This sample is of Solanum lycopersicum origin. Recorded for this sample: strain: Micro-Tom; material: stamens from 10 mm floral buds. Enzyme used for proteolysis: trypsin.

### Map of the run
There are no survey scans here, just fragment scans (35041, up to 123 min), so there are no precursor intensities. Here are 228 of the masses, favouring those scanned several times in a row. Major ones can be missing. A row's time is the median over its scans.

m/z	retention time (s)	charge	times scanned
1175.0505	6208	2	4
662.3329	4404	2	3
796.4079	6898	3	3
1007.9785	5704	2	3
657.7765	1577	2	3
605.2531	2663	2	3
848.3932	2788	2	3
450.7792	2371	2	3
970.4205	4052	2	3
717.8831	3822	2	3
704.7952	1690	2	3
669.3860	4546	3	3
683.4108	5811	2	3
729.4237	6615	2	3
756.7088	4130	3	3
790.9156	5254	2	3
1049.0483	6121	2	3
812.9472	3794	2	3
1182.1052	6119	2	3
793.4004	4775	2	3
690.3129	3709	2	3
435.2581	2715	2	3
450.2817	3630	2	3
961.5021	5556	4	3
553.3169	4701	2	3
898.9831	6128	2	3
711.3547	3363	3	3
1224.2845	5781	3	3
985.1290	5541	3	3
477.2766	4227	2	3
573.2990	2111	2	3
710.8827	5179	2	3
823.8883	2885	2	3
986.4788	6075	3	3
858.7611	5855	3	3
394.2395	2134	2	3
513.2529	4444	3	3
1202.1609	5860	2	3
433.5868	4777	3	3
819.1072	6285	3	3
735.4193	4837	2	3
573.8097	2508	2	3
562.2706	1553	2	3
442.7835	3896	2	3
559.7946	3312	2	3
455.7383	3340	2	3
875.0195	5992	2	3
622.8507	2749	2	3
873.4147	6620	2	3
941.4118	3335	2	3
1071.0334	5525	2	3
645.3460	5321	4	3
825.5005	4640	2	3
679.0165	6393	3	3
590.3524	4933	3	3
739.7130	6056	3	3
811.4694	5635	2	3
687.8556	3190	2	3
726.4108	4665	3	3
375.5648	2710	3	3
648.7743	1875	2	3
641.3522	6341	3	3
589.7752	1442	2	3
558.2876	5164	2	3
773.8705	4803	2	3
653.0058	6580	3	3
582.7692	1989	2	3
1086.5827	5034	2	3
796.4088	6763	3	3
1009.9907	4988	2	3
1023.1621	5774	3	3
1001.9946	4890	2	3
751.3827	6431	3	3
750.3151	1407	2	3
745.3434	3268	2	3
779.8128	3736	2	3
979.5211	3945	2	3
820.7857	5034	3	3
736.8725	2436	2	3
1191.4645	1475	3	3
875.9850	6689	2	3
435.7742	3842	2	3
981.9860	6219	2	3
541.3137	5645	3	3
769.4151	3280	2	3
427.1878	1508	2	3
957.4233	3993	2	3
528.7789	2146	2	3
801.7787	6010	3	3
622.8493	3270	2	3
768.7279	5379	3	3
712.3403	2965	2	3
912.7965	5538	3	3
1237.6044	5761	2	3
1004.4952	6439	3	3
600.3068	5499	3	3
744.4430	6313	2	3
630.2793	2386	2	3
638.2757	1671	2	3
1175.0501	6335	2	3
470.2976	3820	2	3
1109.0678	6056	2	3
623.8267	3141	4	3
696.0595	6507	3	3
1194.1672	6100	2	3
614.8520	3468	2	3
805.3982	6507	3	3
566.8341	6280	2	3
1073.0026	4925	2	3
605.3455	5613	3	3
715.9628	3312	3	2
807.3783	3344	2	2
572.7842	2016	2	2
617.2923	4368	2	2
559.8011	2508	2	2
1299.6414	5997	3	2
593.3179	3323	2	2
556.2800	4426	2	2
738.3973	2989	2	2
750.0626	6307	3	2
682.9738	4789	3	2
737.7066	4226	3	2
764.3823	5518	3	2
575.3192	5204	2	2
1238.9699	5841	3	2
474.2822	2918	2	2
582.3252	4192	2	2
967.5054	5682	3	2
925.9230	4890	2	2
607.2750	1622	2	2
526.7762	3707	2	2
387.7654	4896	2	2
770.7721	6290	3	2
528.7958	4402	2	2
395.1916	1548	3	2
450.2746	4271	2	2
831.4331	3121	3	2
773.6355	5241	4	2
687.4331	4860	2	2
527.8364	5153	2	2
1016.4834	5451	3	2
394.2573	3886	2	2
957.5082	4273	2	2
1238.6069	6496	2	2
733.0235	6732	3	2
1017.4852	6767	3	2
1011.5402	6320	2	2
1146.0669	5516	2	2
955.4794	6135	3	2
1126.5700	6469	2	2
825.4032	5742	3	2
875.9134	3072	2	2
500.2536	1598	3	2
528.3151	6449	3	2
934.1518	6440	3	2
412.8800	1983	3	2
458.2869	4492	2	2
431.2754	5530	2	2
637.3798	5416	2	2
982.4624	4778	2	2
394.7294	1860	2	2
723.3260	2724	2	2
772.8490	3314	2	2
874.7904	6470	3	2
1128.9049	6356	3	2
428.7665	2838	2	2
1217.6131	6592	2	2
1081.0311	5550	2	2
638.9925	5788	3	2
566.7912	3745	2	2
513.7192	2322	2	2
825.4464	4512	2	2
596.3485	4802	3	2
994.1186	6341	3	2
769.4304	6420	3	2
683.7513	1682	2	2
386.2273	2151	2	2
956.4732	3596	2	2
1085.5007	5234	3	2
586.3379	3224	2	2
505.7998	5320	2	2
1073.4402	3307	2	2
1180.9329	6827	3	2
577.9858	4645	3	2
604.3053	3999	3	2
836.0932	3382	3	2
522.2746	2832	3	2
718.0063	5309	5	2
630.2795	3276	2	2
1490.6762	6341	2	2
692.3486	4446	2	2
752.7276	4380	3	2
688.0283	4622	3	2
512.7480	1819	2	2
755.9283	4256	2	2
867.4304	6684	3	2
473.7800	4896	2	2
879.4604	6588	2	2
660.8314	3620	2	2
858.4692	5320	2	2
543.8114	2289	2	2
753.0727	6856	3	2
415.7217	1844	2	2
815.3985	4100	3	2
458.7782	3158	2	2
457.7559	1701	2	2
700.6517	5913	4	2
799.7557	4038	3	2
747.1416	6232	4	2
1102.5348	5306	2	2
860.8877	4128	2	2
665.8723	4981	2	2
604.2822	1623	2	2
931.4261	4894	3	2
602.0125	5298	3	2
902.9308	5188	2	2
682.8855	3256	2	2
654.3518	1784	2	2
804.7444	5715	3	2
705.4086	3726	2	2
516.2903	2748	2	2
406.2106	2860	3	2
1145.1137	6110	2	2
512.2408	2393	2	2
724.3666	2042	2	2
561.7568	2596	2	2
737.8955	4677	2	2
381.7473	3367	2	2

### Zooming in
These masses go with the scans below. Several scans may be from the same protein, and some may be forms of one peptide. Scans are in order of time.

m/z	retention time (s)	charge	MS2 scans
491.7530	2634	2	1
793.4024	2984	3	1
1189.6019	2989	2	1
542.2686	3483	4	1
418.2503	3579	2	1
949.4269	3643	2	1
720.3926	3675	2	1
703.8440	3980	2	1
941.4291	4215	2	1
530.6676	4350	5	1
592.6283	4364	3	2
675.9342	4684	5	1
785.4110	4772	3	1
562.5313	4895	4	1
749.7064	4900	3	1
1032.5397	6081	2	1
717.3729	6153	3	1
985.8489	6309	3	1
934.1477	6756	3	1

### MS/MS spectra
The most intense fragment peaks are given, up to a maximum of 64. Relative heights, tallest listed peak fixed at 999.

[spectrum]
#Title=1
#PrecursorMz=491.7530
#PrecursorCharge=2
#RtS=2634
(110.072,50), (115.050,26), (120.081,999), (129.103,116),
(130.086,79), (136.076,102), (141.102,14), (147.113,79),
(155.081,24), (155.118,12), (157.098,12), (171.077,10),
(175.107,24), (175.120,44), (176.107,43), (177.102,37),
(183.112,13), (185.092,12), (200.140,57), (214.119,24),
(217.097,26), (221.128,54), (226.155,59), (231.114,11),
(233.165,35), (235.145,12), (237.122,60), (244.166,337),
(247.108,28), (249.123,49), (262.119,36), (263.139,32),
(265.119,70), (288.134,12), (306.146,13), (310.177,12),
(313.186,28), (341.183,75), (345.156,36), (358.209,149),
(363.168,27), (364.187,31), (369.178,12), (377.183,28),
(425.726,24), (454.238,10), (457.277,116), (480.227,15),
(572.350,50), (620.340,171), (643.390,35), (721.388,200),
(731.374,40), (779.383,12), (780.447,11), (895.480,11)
Interpretation: GGFTYVNPK (99%)
Marked peaks: 120.081 imm(F); 244.166 y2; 721.388 y6; 620.340 y5; 358.209 y3; 457.277 y4; 129.103 y1-H2O; 136.076 imm(Y); 130.086 y1-NH3; 147.113 y1; 341.183 y3-NH3; 265.119 int. TY; 237.122 int. TY-CO; 226.155 y2-H2O; 221.128 int. FT-CO; 249.123 int. FT; 345.156 b4-H2O; 262.119 b3; 263.139 int. YV; 364.187 int. TYV; 377.183 int. YVN; 247.108 int. TY-H2O; 363.168 b4; 115.050 b2; 425.726 y7-H2O²⁺; 214.119 int. VN; 306.146 int. GFT; 235.145 int. YV-CO; 288.134 int. GFT-H2O; 231.114 int. FT-H2O; 454.238 y8-H2O²⁺

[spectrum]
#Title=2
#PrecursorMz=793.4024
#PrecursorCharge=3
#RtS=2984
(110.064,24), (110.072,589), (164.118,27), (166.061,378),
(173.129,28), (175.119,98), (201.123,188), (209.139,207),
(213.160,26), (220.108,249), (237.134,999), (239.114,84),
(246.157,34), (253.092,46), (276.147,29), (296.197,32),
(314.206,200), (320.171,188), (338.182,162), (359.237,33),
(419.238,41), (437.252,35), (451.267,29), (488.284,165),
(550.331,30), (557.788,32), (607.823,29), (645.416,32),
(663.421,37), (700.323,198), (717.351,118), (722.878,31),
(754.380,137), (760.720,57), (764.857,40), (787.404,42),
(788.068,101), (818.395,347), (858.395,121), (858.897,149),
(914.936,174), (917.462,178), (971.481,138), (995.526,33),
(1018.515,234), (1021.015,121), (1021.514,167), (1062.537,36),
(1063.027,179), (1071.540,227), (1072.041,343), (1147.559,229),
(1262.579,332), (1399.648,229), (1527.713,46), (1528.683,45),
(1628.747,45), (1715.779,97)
Interpretation: VHTVLISTQHDETVTNDEIAR (99%)
Marked peaks: 237.134 b2; 110.072 imm(H); 818.395 y7; 1072.041 y19²⁺ M+1; 1262.579 y11; 1018.515 y9; 1147.559 y10; 1399.648 y12; 1071.540 y19²⁺; 209.139 a2; 314.206 int. TVL; 700.323 y12²⁺; 201.123 int. TV; 320.171 b3-H2O; 1063.027 y19-NH3²⁺; 917.462 y8; 914.936 y16²⁺; 1021.514 y18²⁺ M+1; 488.284 y4; 338.182 b3; 858.897 y15²⁺ M+1; 971.481 y17²⁺; 858.395 y15²⁺; 1021.015 y18²⁺; 717.351 y6; 175.119 y1; 1715.779 y15; 239.114 int. HT; 1527.713 y13; 253.092 int. HD; 1628.747 y14; 787.404 precursor-H2O³⁺; 419.238 b4-H2O; 663.421 b6; 1062.537 y19-H2O²⁺; 437.252 b4; 246.157 y2; 359.237 y3; 296.197 int. TVL-H2O; 645.416 b6-H2O; 550.331 b5; 451.267 int. HTVL; 173.129 int. TV-CO; 213.160 int. VL; 110.064 b2-H2O²⁺

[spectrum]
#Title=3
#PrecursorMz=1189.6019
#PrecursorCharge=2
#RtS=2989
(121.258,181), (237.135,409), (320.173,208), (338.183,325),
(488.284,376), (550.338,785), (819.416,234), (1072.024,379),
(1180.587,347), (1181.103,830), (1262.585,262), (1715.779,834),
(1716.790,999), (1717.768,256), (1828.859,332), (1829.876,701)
Same neutral mass as scan 2, in a different charge state and at about the same time. The peaks in common include scan 2's b2, b3, b5, y4, y11 and y15.
Interpretation: VHTVLISTQHDETVTNDEIAR (90%)
Marked peaks: 1716.790 y15 M+1; 1715.779 y15; 1181.103 precursor-NH3²⁺; 550.338 b5; 1829.876 y16 M+1; 237.135 b2; 488.284 y4; 1180.587 precursor-H2O²⁺; 1828.859 y16; 338.183 b3; 1262.585 y11; 320.173 b3-H2O

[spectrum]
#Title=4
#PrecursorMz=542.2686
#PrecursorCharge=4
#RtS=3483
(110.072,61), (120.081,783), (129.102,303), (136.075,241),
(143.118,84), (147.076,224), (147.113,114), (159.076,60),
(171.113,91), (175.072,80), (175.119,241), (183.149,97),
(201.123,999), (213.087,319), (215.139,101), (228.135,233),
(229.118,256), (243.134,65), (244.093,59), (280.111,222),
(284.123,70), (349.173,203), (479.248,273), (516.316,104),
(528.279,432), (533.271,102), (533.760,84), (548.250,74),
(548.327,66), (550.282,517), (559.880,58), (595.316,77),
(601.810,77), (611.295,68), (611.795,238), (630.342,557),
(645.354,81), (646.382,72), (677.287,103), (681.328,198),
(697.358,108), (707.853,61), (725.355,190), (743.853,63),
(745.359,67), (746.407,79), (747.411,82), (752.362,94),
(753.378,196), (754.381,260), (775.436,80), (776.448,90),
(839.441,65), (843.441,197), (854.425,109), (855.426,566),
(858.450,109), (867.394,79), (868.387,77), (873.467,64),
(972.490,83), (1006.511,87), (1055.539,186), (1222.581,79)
Interpretation: KRENIAEVDFPDAMASSGTK (90%)
Marked peaks: 120.081 imm(F); 550.282 y6; 528.279 b4; 129.102 y1-H2O; 479.248 y5; 681.328 y7; 1055.539 b9; 147.113 y1; 752.362 y8; 867.394 y9; 868.387 y17-NH3²⁺; 601.810 b10²⁺; 284.123 int. PDA; 707.853 b12²⁺

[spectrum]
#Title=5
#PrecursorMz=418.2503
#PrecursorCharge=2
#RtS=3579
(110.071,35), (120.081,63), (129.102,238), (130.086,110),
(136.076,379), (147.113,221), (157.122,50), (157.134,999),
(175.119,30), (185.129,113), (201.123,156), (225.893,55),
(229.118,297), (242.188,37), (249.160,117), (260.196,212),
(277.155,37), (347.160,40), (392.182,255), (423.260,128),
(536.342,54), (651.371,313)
Interpretation: AIDIYLK (99%)
Marked peaks: 157.134 a2; 136.076 imm(Y); 651.371 y5; 229.118 int. ID; 392.182 int. DIY; 129.102 y1-H2O; 147.113 y1; 260.196 y2; 201.123 int. ID-CO; 423.260 y3; 249.160 int. IY-CO; 185.129 b2; 130.086 y1-NH3; 536.342 y4; 242.188 y2-H2O; 277.155 int. IY

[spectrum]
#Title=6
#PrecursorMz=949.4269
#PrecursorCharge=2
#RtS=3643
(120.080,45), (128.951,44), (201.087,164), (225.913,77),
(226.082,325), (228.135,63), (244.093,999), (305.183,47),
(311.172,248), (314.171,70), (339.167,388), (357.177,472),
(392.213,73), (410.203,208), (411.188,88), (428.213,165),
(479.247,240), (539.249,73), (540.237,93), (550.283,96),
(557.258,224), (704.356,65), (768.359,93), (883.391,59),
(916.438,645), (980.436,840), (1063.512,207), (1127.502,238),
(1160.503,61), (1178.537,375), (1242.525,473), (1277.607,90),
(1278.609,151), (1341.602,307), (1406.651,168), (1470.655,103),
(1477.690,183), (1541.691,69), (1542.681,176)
Interpretation: ENIAEVDFPDAM(+15.99)ASSGTK (99%)
Marked peaks: 244.093 b2; 980.436 y10; 916.438 y10-CH4SO; 1242.525 y12; 357.177 b3; 339.167 b3-H2O; 1178.537 y12-CH4SO; 226.082 b2-H2O; 1341.602 y13; 479.247 y5; 1127.502 y11; 557.258 b5; 410.203 b4-H2O; 1063.512 y11-CH4SO; 1477.690 y15-CH4SO; 1406.651 y14-CH4SO; 428.213 b4; 201.087 int. AE; 1470.655 y14; 550.283 y6; 540.237 b5-NH3; 768.359 y8; 1277.607 y13-CH4SO; 411.188 b4-NH3; 539.249 b5-H2O; 392.213 y4; 314.171 int. IAE; 1541.691 y15; 704.356 y8-CH4SO; 228.135 int. NI; 883.391 y9; 305.183 y3; 120.080 imm(F)

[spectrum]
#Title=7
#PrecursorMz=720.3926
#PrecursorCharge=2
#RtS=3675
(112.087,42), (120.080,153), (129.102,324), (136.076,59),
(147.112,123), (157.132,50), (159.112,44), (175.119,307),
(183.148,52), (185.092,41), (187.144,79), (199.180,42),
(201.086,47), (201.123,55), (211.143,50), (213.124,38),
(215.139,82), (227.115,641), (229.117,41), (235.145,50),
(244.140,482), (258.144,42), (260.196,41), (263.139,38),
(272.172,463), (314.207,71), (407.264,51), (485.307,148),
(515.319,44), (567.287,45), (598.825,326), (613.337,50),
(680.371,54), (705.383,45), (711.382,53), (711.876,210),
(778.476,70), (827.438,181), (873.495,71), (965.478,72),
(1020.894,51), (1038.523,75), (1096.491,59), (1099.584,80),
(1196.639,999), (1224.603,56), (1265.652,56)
Interpretation: SRPPEIFPNLNR (99%)
Marked peaks: 1196.639 y10; 227.115 b2-NH3; 244.140 b2; 598.825 y10²⁺; 175.119 y1; 711.876 precursor-NH3²⁺; 827.438 b7; 120.080 imm(F); 1099.584 y9; 1038.523 b9; 873.495 y7; 1265.652 b11; 680.371 b6; 711.382 precursor-H2O²⁺; 613.337 y5; 567.287 b5; 112.087 imm(R-NH3)

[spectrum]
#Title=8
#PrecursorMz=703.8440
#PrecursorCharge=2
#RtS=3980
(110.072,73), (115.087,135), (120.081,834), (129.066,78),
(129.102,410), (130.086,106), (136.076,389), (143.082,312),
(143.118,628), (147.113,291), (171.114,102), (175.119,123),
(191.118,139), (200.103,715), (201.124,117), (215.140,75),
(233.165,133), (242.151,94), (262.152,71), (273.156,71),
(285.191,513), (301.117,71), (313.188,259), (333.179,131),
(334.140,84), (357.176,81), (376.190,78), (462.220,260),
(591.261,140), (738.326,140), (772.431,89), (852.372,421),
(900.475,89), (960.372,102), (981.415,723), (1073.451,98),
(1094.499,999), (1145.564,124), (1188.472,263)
Interpretation: AAGILENFEEGEK (99%)
Marked peaks: 1094.499 y9; 120.081 imm(F); 981.415 y8; 200.103 b3; 143.118 int. GI-CO; 285.191 a4; 852.372 y7; 129.102 y1-H2O; 143.082 b2; 147.113 y1; 462.220 y4; 313.188 b4; 591.261 y5; 738.326 y6; 115.087 a2; 333.179 y3; 130.086 y1-NH3; 171.114 int. GI; 242.151 int. AGI; 357.176 int. LEN; 129.066 int. AG

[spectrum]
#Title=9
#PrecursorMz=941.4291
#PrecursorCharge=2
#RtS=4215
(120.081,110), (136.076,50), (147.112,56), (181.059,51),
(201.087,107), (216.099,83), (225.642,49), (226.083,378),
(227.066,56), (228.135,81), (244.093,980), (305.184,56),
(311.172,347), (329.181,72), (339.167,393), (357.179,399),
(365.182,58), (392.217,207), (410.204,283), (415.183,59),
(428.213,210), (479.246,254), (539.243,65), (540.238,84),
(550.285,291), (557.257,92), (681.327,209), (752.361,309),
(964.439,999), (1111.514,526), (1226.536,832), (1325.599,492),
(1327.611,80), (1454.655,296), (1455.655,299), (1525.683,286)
Against scan 6, this peptide measures about 16.00 Da lighter. Recurring here: scan 6's b2, b3, b4, b5, y3, y4, y5 and y6. Shifted by that mass: scan 6's y8 to 752.361, y10 to 964.439, y11 to 1111.514, y12 to 1226.536, y13 to 1325.599.
Interpretation: ENIAEVDFPDAMASSGTK (99%)
Marked peaks: 964.439 y10; 244.093 b2; 1226.536 y12; 1111.514 y11; 1325.599 y13; 357.179 b3; 339.167 b3-H2O; 226.083 b2-H2O; 752.361 y8; 1455.655 y14 M+1; 1454.655 y14; 550.285 y6; 1525.683 y15; 410.204 b4-H2O; 479.246 y5; 428.213 b4; 681.327 y7; 392.217 y4; 120.081 imm(F); 201.087 int. AE; 557.257 b5; 540.238 b5-NH3; 216.099 a2; 228.135 int. NI; 329.181 a3; 539.243 b5-H2O; 415.183 int. AEVD; 227.066 b2-NH3; 147.112 y1; 305.184 y3

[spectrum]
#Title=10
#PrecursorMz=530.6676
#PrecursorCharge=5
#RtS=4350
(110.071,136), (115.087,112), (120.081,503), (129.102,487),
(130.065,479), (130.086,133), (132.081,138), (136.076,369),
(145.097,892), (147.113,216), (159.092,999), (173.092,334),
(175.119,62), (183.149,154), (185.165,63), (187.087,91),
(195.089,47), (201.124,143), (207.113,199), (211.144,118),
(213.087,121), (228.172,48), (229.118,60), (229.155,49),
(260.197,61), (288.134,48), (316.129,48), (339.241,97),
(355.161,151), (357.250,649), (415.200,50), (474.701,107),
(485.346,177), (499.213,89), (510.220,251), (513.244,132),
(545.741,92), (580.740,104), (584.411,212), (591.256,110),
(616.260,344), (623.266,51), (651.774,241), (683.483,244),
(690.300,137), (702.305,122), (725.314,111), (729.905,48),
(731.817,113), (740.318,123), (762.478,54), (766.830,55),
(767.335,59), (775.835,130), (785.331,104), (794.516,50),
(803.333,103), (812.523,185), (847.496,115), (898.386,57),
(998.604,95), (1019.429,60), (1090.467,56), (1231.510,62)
Interpretation: TAAYGHFGRDDPDFTWEVVKPLK (99%)
Marked peaks: 159.092 imm(W); 145.097 a2; 357.250 y3; 120.081 imm(F); 129.102 y1-H2O; 136.076 imm(Y); 173.092 b2; 683.483 y6; 147.113 y1; 584.411 y5; 812.523 y7; 485.346 y4; 183.149 int. PL-CO; 201.124 int. EV-CO; 110.071 imm(H); 130.086 y1-NH3; 775.835 b14²⁺; 702.305 b13²⁺; 213.087 int. DP; 211.144 int. PL; 339.241 y3-H2O; 998.604 y8; 260.197 y2; 229.118 int. EV; 767.335 b14-H2O²⁺ M+1; 766.830 b14-H2O²⁺; 794.516 y7-H2O; 415.200 int. WEV; 228.172 int. VK; 288.134 int. TW; 729.905 y12²⁺; 316.129 int. WE; 195.089 int. GH

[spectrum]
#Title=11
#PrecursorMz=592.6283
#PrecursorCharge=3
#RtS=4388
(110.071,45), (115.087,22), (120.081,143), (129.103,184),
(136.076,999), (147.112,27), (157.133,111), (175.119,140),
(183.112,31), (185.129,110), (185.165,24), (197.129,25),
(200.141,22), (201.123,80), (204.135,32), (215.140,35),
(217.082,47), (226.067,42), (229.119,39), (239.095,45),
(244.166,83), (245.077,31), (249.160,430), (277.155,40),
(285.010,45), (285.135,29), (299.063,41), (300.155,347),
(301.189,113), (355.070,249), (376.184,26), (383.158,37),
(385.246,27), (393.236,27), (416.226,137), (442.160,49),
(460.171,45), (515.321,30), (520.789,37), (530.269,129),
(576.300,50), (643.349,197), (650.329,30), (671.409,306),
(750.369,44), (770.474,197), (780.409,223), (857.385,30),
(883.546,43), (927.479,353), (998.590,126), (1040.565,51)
Interpretation: YLDENTIFHLNPSGR (99%)
Marked peaks: 136.076 imm(Y); 249.160 a2; 927.479 y8; 780.409 y7; 643.349 y6; 120.081 imm(F); 175.119 y1; 416.226 y4; 530.269 y5; 201.123 int. LD-CO; 1040.565 y9; 217.082 int. DE-CO; 460.171 int. DENT; 110.071 imm(H); 750.369 y13²⁺; 277.155 b2; 229.119 int. LD; 520.789 y9²⁺; 215.140 int. TI; 245.077 int. DE; 285.135 int. FH; 197.129 int. TI-H2O
Looks chimeric with: LADLVGVTLGPK (2+, m/z 591.86): 147.112 y1; 185.129 b2; 244.166 y2; 300.155 b3; 301.189 y3; 515.321 y5; 671.409 y7; 770.474 y8; 998.590 y10

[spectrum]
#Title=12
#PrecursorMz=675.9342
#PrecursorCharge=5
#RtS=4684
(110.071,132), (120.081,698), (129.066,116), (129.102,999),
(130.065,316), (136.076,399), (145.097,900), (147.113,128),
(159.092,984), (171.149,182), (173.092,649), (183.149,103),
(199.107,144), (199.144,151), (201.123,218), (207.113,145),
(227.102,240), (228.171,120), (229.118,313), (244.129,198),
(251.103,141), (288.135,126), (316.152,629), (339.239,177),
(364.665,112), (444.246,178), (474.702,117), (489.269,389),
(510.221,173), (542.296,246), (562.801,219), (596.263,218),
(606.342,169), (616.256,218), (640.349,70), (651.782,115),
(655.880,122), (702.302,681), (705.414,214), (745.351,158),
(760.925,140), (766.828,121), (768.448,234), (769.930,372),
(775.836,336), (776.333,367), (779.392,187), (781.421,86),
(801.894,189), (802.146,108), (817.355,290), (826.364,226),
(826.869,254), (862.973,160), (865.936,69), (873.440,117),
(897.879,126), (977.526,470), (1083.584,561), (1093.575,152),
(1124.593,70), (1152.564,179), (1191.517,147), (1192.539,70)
Relative to scan 10, the neutral mass is about 726.33 Da heavier. Recurring here: scan 10's b2, b13²⁺ and b14²⁺. Moved by the same mass: that scan's y1 to 873.440 (y7 here), y3 to 1083.584 (y9 here).
Interpretation: TAAYGHFGRDDPDFTWEVVKPLKWDKPEA (99%)
Marked peaks: 159.092 imm(W); 145.097 a2; 120.081 imm(F); 702.302 b13²⁺; 173.092 b2; 316.152 y3; 1083.584 y9; 136.076 imm(Y); 769.930 y13²⁺; 776.333 b14²⁺ M+1; 775.836 b14²⁺; 229.118 int. EV; 817.355 b15-H2O²⁺; 826.869 b15²⁺ M+1; 542.296 y9²⁺; 227.102 int. PE; 826.364 b15²⁺; 596.263 b11²⁺; 201.123 int. EV-CO; 705.414 y12²⁺; 244.129 b3; 171.149 int. VV-CO; 444.246 y4; 339.239 int. KPL; 606.342 y10²⁺; 862.973 y14²⁺; 745.351 y6; 199.144 int. VV; 1191.517 b11; 199.107 int. PE-CO; 760.925 y13-H2O²⁺; 110.071 imm(H); 288.135 int. TW; 655.880 y11²⁺; 766.828 b14-H2O²⁺; 228.171 int. VK; 873.440 y7; 364.665 y6-NH3²⁺; 640.349 int. PLKWD

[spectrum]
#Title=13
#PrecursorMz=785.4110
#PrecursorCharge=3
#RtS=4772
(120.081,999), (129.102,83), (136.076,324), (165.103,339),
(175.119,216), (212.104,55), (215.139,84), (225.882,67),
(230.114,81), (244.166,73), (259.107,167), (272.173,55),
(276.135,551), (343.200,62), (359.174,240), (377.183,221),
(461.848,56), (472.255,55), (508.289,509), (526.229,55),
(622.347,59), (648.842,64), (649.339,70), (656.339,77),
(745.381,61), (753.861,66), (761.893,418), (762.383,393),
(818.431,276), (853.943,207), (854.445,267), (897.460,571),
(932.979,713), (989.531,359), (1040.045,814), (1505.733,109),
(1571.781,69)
Interpretation: FQTLASAIPEYARPVSDGIYR (99%)
Marked peaks: 120.081 imm(F); 1040.045 y19²⁺; 932.979 y17²⁺; 897.460 y16²⁺; 276.135 b2; 508.289 y4; 761.893 y13²⁺; 989.531 y18²⁺; 136.076 imm(Y); 818.431 y14²⁺; 854.445 y15²⁺ M+1; 359.174 b3-H2O; 377.183 b3; 175.119 y1; 853.943 y15²⁺; 259.107 b2-NH3; 1505.733 y13-NH3; 215.139 int. TL; 230.114 int. QT; 649.339 y11²⁺ M+1; 648.842 y11²⁺; 343.200 int. QTL; 472.255 b4-H2O; 212.104 int. QT-H2O

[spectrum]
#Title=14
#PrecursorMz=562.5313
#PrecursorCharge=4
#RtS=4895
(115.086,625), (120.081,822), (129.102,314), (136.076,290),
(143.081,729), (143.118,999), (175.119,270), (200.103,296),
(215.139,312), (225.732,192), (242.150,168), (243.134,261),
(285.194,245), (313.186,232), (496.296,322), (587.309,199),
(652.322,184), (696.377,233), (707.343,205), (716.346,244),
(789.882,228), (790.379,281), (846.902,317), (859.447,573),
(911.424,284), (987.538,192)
Against scan 8, this peptide measures about 840.42 Da heavier. Shared peaks include scan 8's b2, b3 and b4. Moved by the same mass: that scan's y1 to 987.538 (y8 here).
Interpretation: AAGILENFEEGEKYAEHAIR (99%)
Marked peaks: 120.081 imm(F); 143.081 b2; 115.086 a2; 859.447 y7; 496.296 y4; 846.902 y14²⁺; 215.139 int. LE-CO; 200.103 b3; 136.076 imm(Y); 911.424 y15²⁺; 790.379 y13²⁺ M+1; 175.119 y1; 243.134 int. LE; 285.194 a4; 716.346 y12²⁺; 696.377 y6; 313.186 b4; 789.882 y13²⁺; 707.343 y12-H2O²⁺; 587.309 y10²⁺; 987.538 y8; 242.150 int. AGI

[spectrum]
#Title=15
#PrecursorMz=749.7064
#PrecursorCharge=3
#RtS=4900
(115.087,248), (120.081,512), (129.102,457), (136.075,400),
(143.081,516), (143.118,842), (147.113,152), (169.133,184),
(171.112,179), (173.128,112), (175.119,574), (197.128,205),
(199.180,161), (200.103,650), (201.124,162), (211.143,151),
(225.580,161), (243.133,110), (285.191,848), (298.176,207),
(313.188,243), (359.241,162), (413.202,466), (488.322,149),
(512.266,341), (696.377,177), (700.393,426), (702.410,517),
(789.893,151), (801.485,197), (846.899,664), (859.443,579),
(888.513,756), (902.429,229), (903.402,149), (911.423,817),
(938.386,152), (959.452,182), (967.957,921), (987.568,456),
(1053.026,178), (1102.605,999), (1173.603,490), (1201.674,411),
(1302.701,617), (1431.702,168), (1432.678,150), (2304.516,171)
The same neutral mass as scan 14, in a different charge state and at about the same time. Recurring here: that scan's b3, b4, y1, y6, y7, y13²⁺, y14²⁺ and y15²⁺.
Interpretation: AAGILENFEEGEKYAEHAIR (99%)
Marked peaks: 967.957 y16²⁺; 285.191 a4; 143.118 int. GI-CO; 911.423 y15²⁺; 846.899 y14²⁺; 200.103 b3; 859.443 y7; 175.119 y1; 143.081 b2; 120.081 imm(F); 1173.603 y10; 136.075 imm(Y); 115.087 a2; 313.188 b4; 902.429 y15-H2O²⁺; 959.452 y16-NH3²⁺; 171.112 int. GI; 1053.026 y18²⁺; 696.377 y6; 1431.702 y12; 359.241 y3; 789.893 y13²⁺; 243.133 int. LE
Looks chimeric with: VPTVDVSVVDLTVR (2+, m/z 749.93): 197.128 b2; 298.176 b3; 488.322 y4; 702.410 y6; 801.485 y7; 888.513 y8; 1102.605 y10; 1201.674 y11

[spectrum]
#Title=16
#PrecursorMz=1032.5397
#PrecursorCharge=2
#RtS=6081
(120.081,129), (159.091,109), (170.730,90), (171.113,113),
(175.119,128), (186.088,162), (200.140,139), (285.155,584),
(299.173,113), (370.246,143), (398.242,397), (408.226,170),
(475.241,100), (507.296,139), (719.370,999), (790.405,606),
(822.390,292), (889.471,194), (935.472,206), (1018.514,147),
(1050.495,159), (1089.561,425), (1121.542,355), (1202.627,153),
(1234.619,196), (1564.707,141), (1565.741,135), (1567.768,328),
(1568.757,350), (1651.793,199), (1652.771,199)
Interpretation: VANLVDSYLAEVAPDVNFK (99%)
Marked peaks: 719.370 y6; 790.405 y7; 285.155 b3; 1089.561 y10; 398.242 b4; 1567.768 y14; 889.471 y8; 408.226 y3; 1202.627 y11; 1018.514 y9; 370.246 a4; 507.296 y4; 120.081 imm(F); 299.173 int. ANL; 171.113 b2
Looks chimeric with: NAGGLSNSELADIFAEWNR (2+, m/z 1032.49): 175.119 y1; 186.088 b2; 475.241 y3; 822.390 y6; 935.472 y7; 1050.495 y8; 1121.542 y9; 1234.619 y10

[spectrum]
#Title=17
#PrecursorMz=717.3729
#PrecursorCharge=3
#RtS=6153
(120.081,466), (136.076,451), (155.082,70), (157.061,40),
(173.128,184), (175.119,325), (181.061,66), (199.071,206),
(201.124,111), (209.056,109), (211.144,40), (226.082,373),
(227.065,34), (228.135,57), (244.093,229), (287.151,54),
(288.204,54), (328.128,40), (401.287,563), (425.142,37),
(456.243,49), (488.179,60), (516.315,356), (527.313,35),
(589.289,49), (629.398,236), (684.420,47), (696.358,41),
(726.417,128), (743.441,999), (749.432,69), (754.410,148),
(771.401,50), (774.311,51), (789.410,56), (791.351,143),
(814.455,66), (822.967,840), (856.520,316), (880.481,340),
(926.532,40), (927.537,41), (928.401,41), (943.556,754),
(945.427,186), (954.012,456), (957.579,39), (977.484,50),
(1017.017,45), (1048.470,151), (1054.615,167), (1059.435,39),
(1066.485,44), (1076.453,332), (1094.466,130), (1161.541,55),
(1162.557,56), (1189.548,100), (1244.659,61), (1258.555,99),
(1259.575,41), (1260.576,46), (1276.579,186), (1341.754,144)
Interpretation: ENFDFRPGMISINLDLLR (99%)
Marked peaks: 743.441 y6; 822.967 y14²⁺; 943.556 y8; 401.287 y3; 120.081 imm(F); 954.012 y16²⁺; 226.082 b2-H2O; 516.315 y4; 880.481 y15²⁺; 1076.453 b9-H2O; 175.119 y1; 856.520 y7; 629.398 y5; 244.093 b2; 1276.579 b11-H2O; 945.427 b8-H2O; 173.128 int. IS-CO; 1341.754 y12; 791.351 b6-H2O; 1094.466 b9; 726.417 y6-NH3; 201.124 int. IS; 1189.548 b10-H2O; 155.082 int. PG; 749.432 y13²⁺; 814.455 y14-NH3²⁺; 488.179 b4-H2O; 228.135 int. IN; 288.204 y2; 456.243 int. INLD; 927.537 y8-NH3 M+1; 926.532 y8-NH3; 227.065 b2-NH3

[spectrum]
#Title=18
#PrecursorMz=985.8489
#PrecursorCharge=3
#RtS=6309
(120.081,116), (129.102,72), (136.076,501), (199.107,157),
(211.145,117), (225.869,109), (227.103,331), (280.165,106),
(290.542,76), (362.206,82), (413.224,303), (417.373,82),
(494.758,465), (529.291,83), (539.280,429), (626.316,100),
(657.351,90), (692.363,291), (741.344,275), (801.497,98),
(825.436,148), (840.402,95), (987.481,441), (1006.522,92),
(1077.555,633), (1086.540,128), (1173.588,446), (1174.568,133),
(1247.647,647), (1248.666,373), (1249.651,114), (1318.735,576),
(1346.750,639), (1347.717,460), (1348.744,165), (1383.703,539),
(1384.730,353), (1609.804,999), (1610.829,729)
Interpretation: RC(+57.02)IVQVSYAIGVPEPLSVFVDTYGTGK (99%)
Marked peaks: 1609.804 y15; 1247.647 b11; 1346.750 b12; 1077.555 b9; 1318.735 a12; 1383.703 y13; 136.076 imm(Y); 494.758 b8-H2O²⁺; 1173.588 y11; 987.481 y9; 539.280 b9²⁺; 227.103 int. PE; 413.224 b7-H2O²⁺; 692.363 y13²⁺; 741.344 y7; 199.107 int. PE-CO; 825.436 b7-H2O; 1086.540 y10; 211.145 int. PL; 120.081 imm(F); 626.316 y6; 840.402 y8; 1006.522 b8; 657.351 b5; 529.291 b4; 362.206 y4; 129.102 y1-H2O

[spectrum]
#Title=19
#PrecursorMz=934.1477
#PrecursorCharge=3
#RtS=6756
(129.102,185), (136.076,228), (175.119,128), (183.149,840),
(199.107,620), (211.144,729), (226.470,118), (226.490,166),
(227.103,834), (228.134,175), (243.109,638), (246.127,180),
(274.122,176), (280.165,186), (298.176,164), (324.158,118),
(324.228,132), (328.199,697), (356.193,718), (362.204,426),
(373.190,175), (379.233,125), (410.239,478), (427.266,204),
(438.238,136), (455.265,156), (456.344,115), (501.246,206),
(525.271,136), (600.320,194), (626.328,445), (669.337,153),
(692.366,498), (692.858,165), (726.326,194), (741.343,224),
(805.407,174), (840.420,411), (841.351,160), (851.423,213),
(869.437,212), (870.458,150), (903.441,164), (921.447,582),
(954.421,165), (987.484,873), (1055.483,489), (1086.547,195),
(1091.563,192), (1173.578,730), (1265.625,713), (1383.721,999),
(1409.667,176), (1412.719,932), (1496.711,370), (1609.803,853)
Interpretation: C(+57.02)IVQVSYAIGVPEPLSVFVDTYGTGK at M+1 (99%)
Marked peaks: 1383.721 y13; 987.484 y9; 1609.803 y15; 1173.578 y11; 921.447 b8; 692.366 y13²⁺; 362.204 y4; 840.420 y8; 136.076 imm(Y); 741.343 y7; 501.246 b4; 1086.547 y10; 600.320 b5; 1091.563 b10; 280.165 int. PLS-H2O; 129.102 y1-H2O; 246.127 a2; 274.122 b2; 373.190 b3; 805.407 y15²⁺; 298.176 int. PLS; 903.441 b8-H2O; 669.337 b6-H2O; 525.271 y5; 324.158 int. PEP

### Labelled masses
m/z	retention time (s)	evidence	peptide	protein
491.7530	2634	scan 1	GGFTYVNPK	Uncharacterized protein (A0A3Q7GNB0)
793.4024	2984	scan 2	VHTVLISTQHDETVTNDEIAR	SAM2 (or a close relative)
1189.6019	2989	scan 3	VHTVLISTQHDETVTNDEIAR	SAM2 (or a close relative)
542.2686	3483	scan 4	KRENIAEVDFPDAMASSGTK	Uncharacterized protein (A0A3Q7GNB0)
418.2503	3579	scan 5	AIDIYLK	Uncharacterized protein (A0A3Q7HW34)
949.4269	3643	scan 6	ENIAEVDFPDAM(+15.99)ASSGTK	Uncharacterized protein (A0A3Q7GNB0)
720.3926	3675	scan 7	SRPPEIFPNLNR	B12D protein (A0A3Q7FSR2)
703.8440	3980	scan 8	AAGILENFEEGEK	B12D protein (A0A3Q7FSR2)
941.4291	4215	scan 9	ENIAEVDFPDAMASSGTK	Uncharacterized protein (A0A3Q7GNB0)
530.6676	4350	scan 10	TAAYGHFGRDDPDFTWEVVKPLK	SAM2 (or a close relative)
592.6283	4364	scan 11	YLDENTIFHLNPSGR	SAM2 (or a close relative)
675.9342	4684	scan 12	TAAYGHFGRDDPDFTWEVVKPLKWDKPEA	SAM2
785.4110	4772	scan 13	FQTLASAIPEYARPVSDGIYR	Uncharacterized protein (A0A3Q7HW34)
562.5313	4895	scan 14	AAGILENFEEGEKYAEHAIR	B12D protein (A0A3Q7FSR2)
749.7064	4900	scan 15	AAGILENFEEGEKYAEHAIR	B12D protein (A0A3Q7FSR2)
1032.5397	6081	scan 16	VANLVDSYLAEVAPDVNFK	Uncharacterized protein (A0A3Q7HW34)
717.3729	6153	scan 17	ENFDFRPGMISINLDLLR	SAM2
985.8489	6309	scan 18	RC(+57.02)IVQVSYAIGVPEPLSVFVDTYGTGK	SAM2 (or a close relative)
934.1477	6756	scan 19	C(+57.02)IVQVSYAIGVPEPLSVFVDTYGTGK at M+1	SAM2 (or a close relative)

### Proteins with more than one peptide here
- Scans 1, 4, 6 and 9: 3 peptides of Uncharacterized protein (LOC101261819, A0A3Q7GNB0). These scans cover residues 45-53 and 99-118 of its 158 residues.
- Scans 2, 3, 10, 11, 12, 17, 18 and 19: 7 peptides of S-adenosylmethionine synthase 2 (SAM2, P43281). These scans cover residues 188-208, 223-237, 301-327, 339-356 and 365-393 of its 393 residues. 5 of the peptides could also come from a close relative.
- Scans 5, 13 and 16: 3 peptides of Uncharacterized protein (A0A3Q7HW34). These scans cover residues 396-414 and 418-445 of its 597 residues.
- Scans 7, 8, 14 and 15: 3 peptides of B12D protein (LOC101260417, A0A3Q7FSR2). These scans cover residues 47-66 and 71-82 of its 90 residues.